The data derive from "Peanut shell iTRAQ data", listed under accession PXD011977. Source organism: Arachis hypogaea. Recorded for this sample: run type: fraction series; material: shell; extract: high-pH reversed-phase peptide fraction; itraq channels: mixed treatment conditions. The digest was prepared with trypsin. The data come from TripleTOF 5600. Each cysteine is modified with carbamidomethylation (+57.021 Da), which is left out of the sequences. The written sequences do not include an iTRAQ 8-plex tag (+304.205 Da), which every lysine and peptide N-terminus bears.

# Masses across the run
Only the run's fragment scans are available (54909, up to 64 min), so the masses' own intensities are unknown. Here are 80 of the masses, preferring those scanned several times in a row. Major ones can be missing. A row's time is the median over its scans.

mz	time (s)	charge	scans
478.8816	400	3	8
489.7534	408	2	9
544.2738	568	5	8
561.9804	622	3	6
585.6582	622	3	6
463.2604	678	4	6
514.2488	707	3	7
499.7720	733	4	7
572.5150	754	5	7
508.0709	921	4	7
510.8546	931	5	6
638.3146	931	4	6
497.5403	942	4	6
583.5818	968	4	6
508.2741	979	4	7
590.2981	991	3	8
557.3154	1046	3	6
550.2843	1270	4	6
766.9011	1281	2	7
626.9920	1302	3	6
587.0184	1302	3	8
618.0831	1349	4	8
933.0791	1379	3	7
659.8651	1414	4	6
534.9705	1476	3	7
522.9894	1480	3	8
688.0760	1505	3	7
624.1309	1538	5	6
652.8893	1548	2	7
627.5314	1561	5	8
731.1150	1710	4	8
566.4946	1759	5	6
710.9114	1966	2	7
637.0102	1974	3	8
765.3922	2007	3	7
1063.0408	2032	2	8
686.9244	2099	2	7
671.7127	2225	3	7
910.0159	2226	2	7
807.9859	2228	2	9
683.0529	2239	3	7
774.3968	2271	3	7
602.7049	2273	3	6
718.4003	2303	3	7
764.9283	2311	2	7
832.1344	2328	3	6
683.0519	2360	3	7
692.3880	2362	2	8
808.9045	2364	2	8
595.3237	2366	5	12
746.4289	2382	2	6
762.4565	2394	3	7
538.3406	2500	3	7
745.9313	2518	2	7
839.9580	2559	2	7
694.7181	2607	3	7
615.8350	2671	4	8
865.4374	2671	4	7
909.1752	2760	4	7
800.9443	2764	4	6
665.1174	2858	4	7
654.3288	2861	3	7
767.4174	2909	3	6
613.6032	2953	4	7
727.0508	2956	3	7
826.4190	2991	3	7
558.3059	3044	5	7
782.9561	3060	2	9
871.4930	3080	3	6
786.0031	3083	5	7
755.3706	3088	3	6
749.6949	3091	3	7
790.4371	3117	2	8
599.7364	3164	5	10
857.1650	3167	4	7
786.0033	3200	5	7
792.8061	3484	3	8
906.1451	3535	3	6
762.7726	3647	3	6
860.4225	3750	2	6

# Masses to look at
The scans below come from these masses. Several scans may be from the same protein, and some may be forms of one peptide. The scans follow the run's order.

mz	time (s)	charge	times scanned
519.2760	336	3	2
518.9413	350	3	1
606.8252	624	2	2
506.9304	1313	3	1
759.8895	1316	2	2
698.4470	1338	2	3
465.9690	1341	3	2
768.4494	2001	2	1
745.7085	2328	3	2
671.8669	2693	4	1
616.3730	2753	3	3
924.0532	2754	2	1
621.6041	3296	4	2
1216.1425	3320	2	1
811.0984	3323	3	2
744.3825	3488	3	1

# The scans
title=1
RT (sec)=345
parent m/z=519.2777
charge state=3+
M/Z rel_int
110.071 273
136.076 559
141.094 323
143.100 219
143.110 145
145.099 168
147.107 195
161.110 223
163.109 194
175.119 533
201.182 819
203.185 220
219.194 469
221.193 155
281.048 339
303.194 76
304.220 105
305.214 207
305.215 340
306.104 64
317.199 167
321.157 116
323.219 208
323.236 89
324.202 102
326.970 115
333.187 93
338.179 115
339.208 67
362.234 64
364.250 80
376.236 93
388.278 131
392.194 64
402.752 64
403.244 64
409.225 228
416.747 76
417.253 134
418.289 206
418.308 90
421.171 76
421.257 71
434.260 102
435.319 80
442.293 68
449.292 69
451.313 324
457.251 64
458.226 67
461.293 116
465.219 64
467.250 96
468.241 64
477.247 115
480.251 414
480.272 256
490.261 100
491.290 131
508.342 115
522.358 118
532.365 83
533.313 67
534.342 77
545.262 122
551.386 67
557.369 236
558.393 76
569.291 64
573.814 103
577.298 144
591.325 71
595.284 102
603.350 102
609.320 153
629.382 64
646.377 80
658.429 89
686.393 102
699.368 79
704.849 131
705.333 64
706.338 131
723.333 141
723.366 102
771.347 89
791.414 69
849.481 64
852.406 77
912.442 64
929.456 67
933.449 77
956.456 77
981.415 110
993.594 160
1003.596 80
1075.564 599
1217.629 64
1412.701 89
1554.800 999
Rank 1: LREEQDAAYR with an M+1 precursor (0.90)
Assigned peaks:
1554.800  precursor
1075.564  b6
136.076  Imm-Y
175.119  y1
480.251  y4
557.369  b2-NH3
409.225  y3
418.289  b1
609.320  b8++
723.333  y6
417.253  b4++ iso1
706.338  y6-H2O iso1
321.157  y2-NH3
338.179  y2
981.415  y8
573.814  b7++
595.284  y5
416.747  b4++
421.171  DAAY internal
705.333  y6-H2O
1217.629  b8
392.194  y3-NH3

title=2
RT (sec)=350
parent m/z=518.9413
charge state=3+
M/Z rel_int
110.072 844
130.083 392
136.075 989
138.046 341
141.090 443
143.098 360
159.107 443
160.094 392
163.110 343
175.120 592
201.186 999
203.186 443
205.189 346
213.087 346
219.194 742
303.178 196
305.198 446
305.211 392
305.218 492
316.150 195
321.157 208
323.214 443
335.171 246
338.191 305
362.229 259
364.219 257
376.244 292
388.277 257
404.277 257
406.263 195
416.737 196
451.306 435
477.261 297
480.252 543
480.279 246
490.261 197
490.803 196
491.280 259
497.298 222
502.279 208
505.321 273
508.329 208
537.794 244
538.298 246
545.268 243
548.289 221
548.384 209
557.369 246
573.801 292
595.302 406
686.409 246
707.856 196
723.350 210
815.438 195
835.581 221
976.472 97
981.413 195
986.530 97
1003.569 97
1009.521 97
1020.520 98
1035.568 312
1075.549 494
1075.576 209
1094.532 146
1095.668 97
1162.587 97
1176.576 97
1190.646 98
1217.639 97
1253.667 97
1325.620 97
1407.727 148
Rank 1: LREEQDAAYR (0.98)
Assigned peaks:
136.075  Imm-Y
175.120  y1
480.252  y4
305.211  tag ion
573.801  b7++
538.298  b6++
557.369  b2-NH3
686.409  b3-NH3
723.350  y6
1075.576  b6
321.157  y2-NH3
416.737  b4++
981.413  y8
1217.639  b8

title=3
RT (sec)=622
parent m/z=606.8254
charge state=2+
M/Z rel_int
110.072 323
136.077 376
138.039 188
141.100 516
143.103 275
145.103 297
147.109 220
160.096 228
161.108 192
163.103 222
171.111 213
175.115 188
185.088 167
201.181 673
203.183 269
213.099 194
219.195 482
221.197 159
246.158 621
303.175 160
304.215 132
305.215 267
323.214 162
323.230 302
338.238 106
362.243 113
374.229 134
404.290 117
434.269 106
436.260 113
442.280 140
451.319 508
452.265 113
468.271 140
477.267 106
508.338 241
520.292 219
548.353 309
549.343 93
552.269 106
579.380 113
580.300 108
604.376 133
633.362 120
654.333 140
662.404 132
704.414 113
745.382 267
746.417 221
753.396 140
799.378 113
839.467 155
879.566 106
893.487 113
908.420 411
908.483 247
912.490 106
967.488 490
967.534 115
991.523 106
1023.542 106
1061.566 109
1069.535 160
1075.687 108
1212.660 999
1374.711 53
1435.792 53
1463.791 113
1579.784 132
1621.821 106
Rank 1: not identified

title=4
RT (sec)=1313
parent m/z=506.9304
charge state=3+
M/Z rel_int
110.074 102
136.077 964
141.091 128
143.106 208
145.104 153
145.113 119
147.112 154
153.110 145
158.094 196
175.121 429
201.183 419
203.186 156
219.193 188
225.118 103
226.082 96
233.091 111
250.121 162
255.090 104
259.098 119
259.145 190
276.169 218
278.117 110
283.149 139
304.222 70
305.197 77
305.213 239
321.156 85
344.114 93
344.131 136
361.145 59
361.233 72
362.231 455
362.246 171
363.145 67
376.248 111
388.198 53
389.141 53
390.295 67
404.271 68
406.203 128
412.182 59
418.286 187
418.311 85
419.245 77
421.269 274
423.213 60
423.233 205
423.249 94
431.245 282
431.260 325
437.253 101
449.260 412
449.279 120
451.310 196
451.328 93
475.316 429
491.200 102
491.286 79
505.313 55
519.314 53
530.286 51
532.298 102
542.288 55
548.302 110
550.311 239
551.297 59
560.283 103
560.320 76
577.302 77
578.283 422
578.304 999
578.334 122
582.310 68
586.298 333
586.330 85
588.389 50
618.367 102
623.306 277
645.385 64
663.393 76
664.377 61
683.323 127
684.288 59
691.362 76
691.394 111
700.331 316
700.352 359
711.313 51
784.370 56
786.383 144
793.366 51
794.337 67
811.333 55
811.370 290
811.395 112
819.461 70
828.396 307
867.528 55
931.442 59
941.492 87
Rank 1: GSELQNYFTR (0.99)
Assigned peaks:
578.304  b3
136.077  Imm-Y
362.231  b1
175.121  y1
449.260  b2
586.298  y4
431.260  b2-H2O
700.331  y5
828.396  y6
811.370  y6-NH3
421.269  a2
550.311  a3
305.213  tag ion
276.169  y2
423.233  y3
158.094  y1-NH3
259.145  y2-NH3
406.203  y3-NH3
683.323  y5-NH3
691.394  b4
941.492  y7
663.393  a4
819.461  b5
412.182  YFT internal

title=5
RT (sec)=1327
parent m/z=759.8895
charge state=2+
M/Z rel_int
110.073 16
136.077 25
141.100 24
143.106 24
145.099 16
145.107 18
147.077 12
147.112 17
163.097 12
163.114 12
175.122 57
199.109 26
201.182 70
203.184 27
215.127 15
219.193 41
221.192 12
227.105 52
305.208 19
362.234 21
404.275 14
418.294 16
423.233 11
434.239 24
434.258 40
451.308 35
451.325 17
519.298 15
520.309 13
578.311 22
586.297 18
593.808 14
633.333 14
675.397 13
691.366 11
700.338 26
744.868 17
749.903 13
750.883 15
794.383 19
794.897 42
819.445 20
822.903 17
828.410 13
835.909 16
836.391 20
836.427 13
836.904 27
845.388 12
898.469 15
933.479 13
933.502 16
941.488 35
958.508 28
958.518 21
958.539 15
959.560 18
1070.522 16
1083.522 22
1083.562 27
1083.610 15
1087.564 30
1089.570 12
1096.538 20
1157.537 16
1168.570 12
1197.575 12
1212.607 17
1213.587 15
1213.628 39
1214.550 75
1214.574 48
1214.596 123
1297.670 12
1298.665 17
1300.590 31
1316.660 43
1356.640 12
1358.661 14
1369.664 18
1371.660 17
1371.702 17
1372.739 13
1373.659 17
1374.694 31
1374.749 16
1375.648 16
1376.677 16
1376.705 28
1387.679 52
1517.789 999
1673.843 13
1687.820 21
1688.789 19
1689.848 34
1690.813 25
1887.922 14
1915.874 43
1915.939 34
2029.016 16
Same neutral mass as scan 4, in a different charge state and at about the same time. Recurring here: that scan's b3, b5, y1, y3, y4, y5, y6 and y7.
Rank 1: GSELQNYFTR (0.90)
Assigned peaks:
175.122  y1
941.488  y7
700.338  y5
136.077  Imm-Y
578.311  b3
362.234  b1
1096.538  b7
819.445  b5
586.297  y4
1157.537  y9
933.502  b6
1070.522  y8
750.883  precursor-H2O++
828.410  y6
423.233  y3

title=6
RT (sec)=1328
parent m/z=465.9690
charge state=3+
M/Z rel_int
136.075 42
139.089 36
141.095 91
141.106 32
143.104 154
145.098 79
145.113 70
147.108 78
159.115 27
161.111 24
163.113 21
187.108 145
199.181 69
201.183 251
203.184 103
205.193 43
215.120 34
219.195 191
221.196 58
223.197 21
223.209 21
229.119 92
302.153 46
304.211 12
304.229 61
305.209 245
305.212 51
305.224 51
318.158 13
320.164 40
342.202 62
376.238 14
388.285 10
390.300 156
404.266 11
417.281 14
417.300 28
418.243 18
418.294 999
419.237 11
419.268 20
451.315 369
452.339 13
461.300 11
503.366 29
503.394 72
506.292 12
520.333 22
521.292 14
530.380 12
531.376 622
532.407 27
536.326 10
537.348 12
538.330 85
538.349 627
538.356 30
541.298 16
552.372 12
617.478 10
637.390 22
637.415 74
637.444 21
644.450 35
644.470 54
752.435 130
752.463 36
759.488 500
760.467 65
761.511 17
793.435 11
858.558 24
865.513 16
Rank 1: ILIDVSK (0.95)
Assigned peaks:
418.294  b1
538.349  y2
531.376  b2
759.488  b4
451.315  y1
390.300  a1
187.108  VS internal
752.435  y4
229.119  ID internal
637.415  y3
503.394  a2
342.202  LID internal
644.470  b3
305.212  tag ion
858.558  b5
520.333  y2-H2O
865.513  y5

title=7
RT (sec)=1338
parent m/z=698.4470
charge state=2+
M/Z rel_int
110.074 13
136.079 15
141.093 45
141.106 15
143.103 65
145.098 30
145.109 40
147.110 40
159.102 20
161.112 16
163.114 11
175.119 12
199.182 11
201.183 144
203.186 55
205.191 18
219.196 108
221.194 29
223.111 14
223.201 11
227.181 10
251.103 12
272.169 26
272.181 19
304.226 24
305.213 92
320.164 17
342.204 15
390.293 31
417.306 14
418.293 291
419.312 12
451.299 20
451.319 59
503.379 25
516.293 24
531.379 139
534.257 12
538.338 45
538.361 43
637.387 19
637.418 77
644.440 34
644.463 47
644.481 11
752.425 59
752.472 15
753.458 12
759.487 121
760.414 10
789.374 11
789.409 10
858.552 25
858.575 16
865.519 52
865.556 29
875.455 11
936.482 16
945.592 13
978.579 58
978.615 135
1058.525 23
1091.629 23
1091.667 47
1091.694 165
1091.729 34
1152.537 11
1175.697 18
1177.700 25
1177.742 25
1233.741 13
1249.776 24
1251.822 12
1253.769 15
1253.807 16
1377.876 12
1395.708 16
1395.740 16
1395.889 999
Same neutral mass as scan 6, at another charge and at about the same time. The peaks in common include that scan's b1, b2, b3, b4, b5, y1, y3 and y5.
Rank 1: ILIDVSK (0.95)
Assigned peaks:
418.293  b1
531.379  b2
978.615  y6
759.487  b4
305.213  tag ion
637.418  y3
451.319  y1
865.519  y5
644.463  b3
858.552  b5
503.379  a2
342.204  LID internal
945.592  b6

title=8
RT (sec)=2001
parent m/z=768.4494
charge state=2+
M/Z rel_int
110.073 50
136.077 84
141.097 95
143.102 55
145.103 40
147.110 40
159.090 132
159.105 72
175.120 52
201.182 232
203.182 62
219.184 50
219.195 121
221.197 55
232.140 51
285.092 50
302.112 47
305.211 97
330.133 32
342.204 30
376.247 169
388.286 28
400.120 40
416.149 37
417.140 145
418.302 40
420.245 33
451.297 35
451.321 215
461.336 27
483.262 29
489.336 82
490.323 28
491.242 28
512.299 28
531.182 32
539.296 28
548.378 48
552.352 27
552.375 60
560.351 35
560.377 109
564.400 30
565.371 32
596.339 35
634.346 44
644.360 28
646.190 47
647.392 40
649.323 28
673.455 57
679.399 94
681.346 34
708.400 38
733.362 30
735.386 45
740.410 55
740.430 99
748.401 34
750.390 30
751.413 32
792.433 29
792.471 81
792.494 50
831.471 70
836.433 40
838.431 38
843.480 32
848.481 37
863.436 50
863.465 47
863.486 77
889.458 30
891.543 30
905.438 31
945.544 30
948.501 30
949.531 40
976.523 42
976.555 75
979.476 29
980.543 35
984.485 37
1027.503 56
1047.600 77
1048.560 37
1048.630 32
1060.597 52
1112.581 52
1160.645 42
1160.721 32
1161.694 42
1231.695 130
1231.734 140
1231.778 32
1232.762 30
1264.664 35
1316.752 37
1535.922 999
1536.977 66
Rank 1: ALALGASGVFIGR (0.55)
Assigned peaks:
1535.922  precursor
376.247  b1
560.377  b3
305.211  tag ion
489.336  b2
1047.600  y11
976.555  y10
673.455  b4
175.120  y1
232.140  y2
863.465  y9
461.336  a2

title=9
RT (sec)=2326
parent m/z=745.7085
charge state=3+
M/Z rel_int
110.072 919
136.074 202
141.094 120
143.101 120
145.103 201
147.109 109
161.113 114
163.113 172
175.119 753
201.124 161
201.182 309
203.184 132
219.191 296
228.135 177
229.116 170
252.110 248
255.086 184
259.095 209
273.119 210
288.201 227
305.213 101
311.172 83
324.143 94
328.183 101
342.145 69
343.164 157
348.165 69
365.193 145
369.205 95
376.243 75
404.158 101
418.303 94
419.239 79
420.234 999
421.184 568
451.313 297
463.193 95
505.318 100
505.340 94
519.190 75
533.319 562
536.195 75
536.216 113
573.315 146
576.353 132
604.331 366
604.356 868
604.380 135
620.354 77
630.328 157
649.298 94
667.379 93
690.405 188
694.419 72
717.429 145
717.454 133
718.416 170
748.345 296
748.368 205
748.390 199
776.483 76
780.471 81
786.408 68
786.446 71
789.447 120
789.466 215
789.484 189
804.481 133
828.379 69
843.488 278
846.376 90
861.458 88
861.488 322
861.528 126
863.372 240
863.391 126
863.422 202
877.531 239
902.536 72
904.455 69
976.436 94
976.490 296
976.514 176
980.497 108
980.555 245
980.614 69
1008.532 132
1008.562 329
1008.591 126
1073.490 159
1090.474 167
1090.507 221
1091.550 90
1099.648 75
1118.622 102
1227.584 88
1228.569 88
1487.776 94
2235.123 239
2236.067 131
Rank 1: DLALSGFHNLDVIDMDR (0.99)
Assigned peaks:
420.234  b1
110.072  Imm-H
604.356  b3
175.119  y1
421.184  y3
533.319  b2
1008.562  b7
861.488  b6
976.490  y8
843.488  b6-H2O
252.110  HN internal
2235.123  precursor
1090.507  y9
273.119  y2-NH3
748.368  y6
228.135  NL internal
229.116  LD internal
201.124  LS internal
1073.490  y9-NH3
343.164  NLD internal
630.328  b9++
573.315  b8++
365.193  HNL internal
717.454  b4
804.481  b5
863.391  y7
536.216  y4
328.183  LDV internal
305.213  tag ion
404.158  y3-NH3
649.298  y5
1487.776  b11
846.376  y7-NH3
1227.584  y10
776.483  a5
519.190  y4-NH3

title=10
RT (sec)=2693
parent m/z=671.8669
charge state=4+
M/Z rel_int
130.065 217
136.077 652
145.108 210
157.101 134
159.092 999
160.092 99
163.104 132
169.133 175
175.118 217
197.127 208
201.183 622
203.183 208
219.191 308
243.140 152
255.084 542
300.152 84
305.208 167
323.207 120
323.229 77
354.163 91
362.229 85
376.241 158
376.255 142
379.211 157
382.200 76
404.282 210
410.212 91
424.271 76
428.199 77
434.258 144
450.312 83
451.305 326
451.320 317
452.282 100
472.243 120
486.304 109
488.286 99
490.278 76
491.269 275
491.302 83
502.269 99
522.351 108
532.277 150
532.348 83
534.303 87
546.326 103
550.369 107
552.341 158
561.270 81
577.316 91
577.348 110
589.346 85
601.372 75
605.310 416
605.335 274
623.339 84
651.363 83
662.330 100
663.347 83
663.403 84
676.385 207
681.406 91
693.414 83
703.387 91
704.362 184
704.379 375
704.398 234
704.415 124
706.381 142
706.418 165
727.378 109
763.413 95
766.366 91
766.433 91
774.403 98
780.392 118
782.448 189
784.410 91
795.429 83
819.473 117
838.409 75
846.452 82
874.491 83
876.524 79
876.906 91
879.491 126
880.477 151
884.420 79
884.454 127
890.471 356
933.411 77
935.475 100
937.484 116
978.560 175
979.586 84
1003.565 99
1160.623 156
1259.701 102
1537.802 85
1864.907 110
Rank 1: ADNVWLAAEGVYLPVTETK (0.99)
Assigned peaks:
159.092  Imm-W
136.077  Imm-Y
605.310  b3
704.379  b4
890.471  b5
451.320  y1
491.269  b2
676.385  a4
782.448  y4
978.560  y6
305.208  tag ion
376.255  b1
546.326  y7++
1003.565  b6
577.316  a3
681.406  y3
663.403  y3-H2O

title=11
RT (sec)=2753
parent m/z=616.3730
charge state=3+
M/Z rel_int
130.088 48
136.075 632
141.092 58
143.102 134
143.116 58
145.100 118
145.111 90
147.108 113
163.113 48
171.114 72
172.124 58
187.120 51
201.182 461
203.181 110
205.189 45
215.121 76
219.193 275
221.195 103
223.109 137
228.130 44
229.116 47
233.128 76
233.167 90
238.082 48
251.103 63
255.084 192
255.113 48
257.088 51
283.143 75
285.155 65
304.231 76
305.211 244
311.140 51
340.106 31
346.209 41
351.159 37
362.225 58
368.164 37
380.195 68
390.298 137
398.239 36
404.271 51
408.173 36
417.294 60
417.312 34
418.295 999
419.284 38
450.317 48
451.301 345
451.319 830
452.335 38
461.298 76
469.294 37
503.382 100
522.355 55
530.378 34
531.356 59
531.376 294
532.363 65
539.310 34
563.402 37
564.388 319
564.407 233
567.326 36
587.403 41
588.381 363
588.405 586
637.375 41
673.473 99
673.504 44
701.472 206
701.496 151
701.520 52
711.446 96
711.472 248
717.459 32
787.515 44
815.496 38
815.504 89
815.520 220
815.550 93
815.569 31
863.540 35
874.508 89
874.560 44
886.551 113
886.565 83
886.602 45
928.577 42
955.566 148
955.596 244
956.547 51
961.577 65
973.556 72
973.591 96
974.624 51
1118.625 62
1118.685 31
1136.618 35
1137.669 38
Rank 1: ILGLNASYFLK (0.99)
Assigned peaks:
418.295  b1
451.319  y1
136.075  Imm-Y
588.405  b3
531.376  b2
711.472  y3
305.211  tag ion
955.596  b7-H2O
564.407  y2
815.520  b5
701.496  b4
390.298  a1
223.109  SY-CO internal
503.382  a2
973.591  b7
886.565  b6
283.143  YF-CO internal
171.114  LG internal
961.577  y5
285.155  GLN internal
251.103  SY internal
311.140  YF internal
398.239  LGLN internal

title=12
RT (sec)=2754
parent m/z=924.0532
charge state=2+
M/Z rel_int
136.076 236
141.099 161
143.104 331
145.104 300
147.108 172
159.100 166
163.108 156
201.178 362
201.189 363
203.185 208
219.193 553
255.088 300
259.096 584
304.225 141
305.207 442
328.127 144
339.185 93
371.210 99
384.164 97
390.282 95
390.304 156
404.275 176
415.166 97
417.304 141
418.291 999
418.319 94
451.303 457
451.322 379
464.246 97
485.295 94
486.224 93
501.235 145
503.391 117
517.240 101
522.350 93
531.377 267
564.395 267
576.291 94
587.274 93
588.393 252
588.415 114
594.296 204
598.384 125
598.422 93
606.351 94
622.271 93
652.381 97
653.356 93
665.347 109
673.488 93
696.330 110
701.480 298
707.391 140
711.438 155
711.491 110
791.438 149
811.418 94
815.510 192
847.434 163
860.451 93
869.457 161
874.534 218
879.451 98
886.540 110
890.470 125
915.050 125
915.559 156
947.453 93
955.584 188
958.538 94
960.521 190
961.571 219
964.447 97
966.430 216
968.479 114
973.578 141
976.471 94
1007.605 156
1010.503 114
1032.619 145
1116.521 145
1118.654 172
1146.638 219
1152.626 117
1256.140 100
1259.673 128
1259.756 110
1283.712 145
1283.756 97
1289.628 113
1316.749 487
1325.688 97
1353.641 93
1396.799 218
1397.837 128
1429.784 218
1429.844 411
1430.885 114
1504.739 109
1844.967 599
The same neutral mass as scan 11, in a different charge state and at about the same time. The peaks in common include scan 11's b2, b3, b4, b5, b7, y1, y2 and y5.
Rank 1: ILGLNASYFLK (0.99)
Assigned peaks:
418.291  b1
1316.749  y9
1429.844  y10
451.322  y1
701.480  b4
531.377  b2
564.395  y2
588.393  b3
136.076  Imm-Y
961.571  y5
1146.638  y7
874.534  y4
1396.799  b10
815.510  b5
955.584  b7-H2O
1118.654  b8-H2O
390.304  a1
915.559  precursor-NH3++
1283.712  b9
1032.619  y6
973.578  b7
915.050  precursor-H2O++
503.391  a2
673.488  a4

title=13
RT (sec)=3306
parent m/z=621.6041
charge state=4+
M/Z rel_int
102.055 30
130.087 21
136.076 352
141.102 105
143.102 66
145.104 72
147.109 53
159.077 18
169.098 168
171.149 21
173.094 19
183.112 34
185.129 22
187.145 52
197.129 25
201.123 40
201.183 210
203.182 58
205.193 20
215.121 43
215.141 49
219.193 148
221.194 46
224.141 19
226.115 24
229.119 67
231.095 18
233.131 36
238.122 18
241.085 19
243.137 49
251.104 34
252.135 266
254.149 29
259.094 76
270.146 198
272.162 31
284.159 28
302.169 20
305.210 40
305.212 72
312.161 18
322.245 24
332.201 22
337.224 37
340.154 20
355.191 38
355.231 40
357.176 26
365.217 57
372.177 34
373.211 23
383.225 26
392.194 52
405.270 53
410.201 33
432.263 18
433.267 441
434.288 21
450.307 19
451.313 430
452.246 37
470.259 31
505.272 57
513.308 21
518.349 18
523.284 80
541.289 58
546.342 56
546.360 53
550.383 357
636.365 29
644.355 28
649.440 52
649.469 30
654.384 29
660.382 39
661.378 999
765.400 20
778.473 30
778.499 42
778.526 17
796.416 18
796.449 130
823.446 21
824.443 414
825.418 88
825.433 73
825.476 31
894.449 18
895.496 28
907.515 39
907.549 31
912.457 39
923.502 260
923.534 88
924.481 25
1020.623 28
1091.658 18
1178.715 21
Rank 1: QLDYVPATISALEEVVK (0.99)
Assigned peaks:
661.378  b3
433.267  b1
451.313  y1
824.443  b4
550.383  y2
136.076  Imm-Y
252.135  PAT-H2O internal
923.502  b5
270.146  PAT internal
169.098  PA internal
796.449  a4
141.102  PA-CO internal
305.212  tag ion
229.119  LD internal
546.342  y7++
405.270  a1
546.360  b2
778.499  y4
201.123  IS internal
372.177  LEE internal
183.112  IS-H2O internal
907.549  y5
470.259  PATIS internal
272.162  ISA internal
102.055  Imm-E
254.149  ISA-H2O internal
1020.623  y6
644.355  b3-NH3
284.159  TIS-H2O internal
383.225  PATI internal
197.129  VP internal
185.129  AL internal
1178.715  y8
434.288  y1-NH3
302.169  TIS internal
159.077  SA internal
1091.658  y7

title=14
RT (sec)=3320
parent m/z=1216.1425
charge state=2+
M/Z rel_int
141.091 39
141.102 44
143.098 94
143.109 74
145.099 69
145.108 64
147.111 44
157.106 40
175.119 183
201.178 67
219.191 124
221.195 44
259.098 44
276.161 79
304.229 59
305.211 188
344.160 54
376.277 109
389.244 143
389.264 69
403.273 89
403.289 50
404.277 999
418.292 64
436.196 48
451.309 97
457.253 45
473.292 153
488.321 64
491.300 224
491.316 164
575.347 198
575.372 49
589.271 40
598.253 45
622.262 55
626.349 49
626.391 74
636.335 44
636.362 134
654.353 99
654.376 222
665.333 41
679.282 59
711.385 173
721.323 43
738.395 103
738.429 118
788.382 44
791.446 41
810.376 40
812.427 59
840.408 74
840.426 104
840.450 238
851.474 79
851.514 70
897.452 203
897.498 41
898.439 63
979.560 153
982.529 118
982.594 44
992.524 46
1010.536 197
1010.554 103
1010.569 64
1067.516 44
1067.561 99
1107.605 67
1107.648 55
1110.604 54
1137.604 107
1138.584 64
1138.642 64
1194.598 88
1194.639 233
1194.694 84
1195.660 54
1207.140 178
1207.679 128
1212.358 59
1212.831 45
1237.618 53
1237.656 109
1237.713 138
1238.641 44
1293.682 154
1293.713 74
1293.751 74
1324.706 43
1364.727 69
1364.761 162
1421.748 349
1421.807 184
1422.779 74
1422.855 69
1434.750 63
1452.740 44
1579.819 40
Rank 1: VSYGEGIGAVSQQLYSVLTR (0.99)
Assigned peaks:
404.277  b1
1421.748  y13
840.450  b5
1194.639  y10
654.376  b3
897.452  b6
575.347  y5
305.211  tag ion
175.119  y1
1207.140  precursor-H2O++
711.385  b4
491.316  b2
1364.761  y12
473.292  b2-H2O
979.560  y8
389.244  y3
636.362  b3-H2O
1237.656  b10
376.277  a1
1010.554  b7
1067.561  b8
276.161  y2
626.391  a3
1293.713  y11
851.514  y7
1107.605  y9
488.321  y4
1138.584  b9
1434.750  b12-H2O
1110.604  a9
992.524  b7-H2O
1452.740  b12
1324.706  b11
157.106  y1-H2O

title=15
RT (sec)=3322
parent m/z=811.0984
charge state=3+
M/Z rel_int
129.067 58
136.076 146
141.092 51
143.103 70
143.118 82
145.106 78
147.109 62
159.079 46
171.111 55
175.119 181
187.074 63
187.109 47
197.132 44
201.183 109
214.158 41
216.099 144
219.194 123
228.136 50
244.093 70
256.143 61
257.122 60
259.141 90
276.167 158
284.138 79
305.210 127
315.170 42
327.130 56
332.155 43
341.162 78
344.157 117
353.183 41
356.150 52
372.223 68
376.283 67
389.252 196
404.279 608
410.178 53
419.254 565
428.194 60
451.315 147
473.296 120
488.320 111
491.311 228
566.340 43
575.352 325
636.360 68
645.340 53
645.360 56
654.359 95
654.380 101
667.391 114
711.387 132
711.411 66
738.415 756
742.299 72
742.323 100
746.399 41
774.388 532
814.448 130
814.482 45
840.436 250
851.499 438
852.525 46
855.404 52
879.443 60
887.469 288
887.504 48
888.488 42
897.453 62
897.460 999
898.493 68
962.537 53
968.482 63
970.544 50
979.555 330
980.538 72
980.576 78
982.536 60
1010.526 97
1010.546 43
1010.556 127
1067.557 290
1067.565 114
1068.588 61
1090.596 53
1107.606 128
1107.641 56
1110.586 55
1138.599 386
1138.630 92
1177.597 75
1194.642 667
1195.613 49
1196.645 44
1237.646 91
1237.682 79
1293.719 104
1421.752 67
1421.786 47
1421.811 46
The same neutral mass as scan 14, in a different charge state and at about the same time. Recurring here: that scan's y3, y4, y5, y7, y8, y9, y10 and y11.
Rank 1: VSYGEGIGAVSQQLYSVLTR (0.99)
Assigned peaks:
897.460  b6
738.415  y6
1194.642  y10
404.279  b1
851.499  y7
1138.599  b9
979.555  y8
575.352  y5
840.436  b5
491.311  b2
389.252  y3
175.119  y1
276.167  y2
136.076  Imm-Y
216.099  SQ internal
711.387  b4
1107.606  y9
473.296  b2-H2O
344.157  SQQ internal
1067.565  b8
488.320  y4
1293.719  y11
654.380  b3
259.141  y2-NH3
143.118  GI-CO internal
1237.682  b10
244.093  GEG internal
372.223  y3-NH3
636.360  b3-H2O
376.283  a1
879.443  b6-H2O
257.122  QQ internal
129.067  GA internal
171.111  GI internal
962.537  y8-NH3
1090.596  y9-NH3
228.136  GIG internal
1421.786  y13
187.109  VS internal
1010.546  b7

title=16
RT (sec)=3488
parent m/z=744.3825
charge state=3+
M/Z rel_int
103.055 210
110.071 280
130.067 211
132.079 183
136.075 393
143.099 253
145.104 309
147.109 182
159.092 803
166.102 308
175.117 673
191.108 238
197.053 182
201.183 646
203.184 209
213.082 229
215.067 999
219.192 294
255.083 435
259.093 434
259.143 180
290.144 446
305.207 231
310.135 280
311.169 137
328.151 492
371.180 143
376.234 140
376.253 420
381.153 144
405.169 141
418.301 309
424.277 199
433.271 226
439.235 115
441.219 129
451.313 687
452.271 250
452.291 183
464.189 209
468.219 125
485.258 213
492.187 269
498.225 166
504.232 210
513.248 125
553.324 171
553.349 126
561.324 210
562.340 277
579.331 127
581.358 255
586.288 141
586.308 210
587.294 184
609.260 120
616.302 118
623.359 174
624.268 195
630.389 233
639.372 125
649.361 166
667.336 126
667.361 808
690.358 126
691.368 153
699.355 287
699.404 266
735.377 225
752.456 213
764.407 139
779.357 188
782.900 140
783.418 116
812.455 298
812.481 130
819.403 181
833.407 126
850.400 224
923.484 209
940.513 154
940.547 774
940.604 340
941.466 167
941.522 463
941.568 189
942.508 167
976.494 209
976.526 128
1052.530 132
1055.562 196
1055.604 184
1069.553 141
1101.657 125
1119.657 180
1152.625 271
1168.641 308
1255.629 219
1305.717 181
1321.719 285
Rank 1: FTNPPDWQEILTYFR (0.99)
Assigned peaks:
667.361  b3
159.092  Imm-W
175.117  y1
941.522  y7
136.075  Imm-Y
812.455  y6
310.135  PPD internal
452.271  b1
305.207  tag ion
1255.629  y9
485.258  y3
586.308  y4
923.484  y7-H2O
976.494  b6
424.277  a1
624.268  PPDWQ internal
553.324  b2
649.361  b3-H2O
1069.553  y8
782.900  y12++
764.407  b4
1052.530  y8-NH3
468.219  y3-NH3
639.372  a3

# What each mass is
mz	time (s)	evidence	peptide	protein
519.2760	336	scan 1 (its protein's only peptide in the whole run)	LREEQDAAYR with an M+1 precursor	Plant UBX domain-containing protein (A0A444XPI5) (rests on one peptide)
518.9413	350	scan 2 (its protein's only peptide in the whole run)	LREEQDAAYR	Plant UBX domain-containing protein (A0A444XPI5) (rests on one peptide)
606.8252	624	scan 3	unknown	-
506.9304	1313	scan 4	GSELQNYFTR	ABC transporter E family member (A0A444WV33)
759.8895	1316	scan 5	GSELQNYFTR	ABC transporter E family member (A0A444WV33)
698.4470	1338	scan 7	ILIDVSK	(S)-2-hydroxy-acid oxidase (A0A445CHH2)
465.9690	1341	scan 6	ILIDVSK	(S)-2-hydroxy-acid oxidase (A0A445CHH2)
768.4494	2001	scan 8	ALALGASGVFIGR (uncertain)	a variant or close relative of (S)-2-hydroxy-acid oxidase (A0A445CHH2), if the peptide is right
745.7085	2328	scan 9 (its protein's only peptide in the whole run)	DLALSGFHNLDVIDMDR	NEDD8-activating enzyme E1 catalytic subunit (A0A444ZCH9) (rests on one peptide)
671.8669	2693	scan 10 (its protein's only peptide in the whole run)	ADNVWLAAEGVYLPVTETK	MIR domain-containing protein (A0A445B4X8) (rests on one peptide)
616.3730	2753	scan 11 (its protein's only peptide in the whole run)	ILGLNASYFLK	Mediator of RNA polymerase II transcription subunit 36a (A0A445E4F1) (rests on one peptide)
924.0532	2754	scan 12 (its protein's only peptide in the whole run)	ILGLNASYFLK	Mediator of RNA polymerase II transcription subunit 36a (A0A445E4F1) (rests on one peptide)
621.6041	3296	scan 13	QLDYVPATISALEEVVK	(S)-2-hydroxy-acid oxidase (A0A445CHH2)
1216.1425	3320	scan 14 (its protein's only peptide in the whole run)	VSYGEGIGAVSQQLYSVLTR	Branched-chain-amino-acid aminotransferase (A0A444ZAT6) (rests on one peptide)
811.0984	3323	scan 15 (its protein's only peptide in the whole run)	VSYGEGIGAVSQQLYSVLTR	Branched-chain-amino-acid aminotransferase (A0A444ZAT6) (rests on one peptide)
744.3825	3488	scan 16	FTNPPDWQEILTYFR	ABC transporter E family member (A0A444WV33)

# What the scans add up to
- Scans 4, 5 and 16: 2 peptides of ABC transporter E family member (Ahy_Scaffold1g107279, A0A444WV33). These scans cover residues 134-158 of its 606 residues.
- Scans 6, 7 and 13: 2 peptides of (S)-2-hydroxy-acid oxidase (Ahy_A07g036955, A0A445CHH2). These scans cover residues 51-57 and 258-274 of its 371 residues. Scan 8 may belong here too.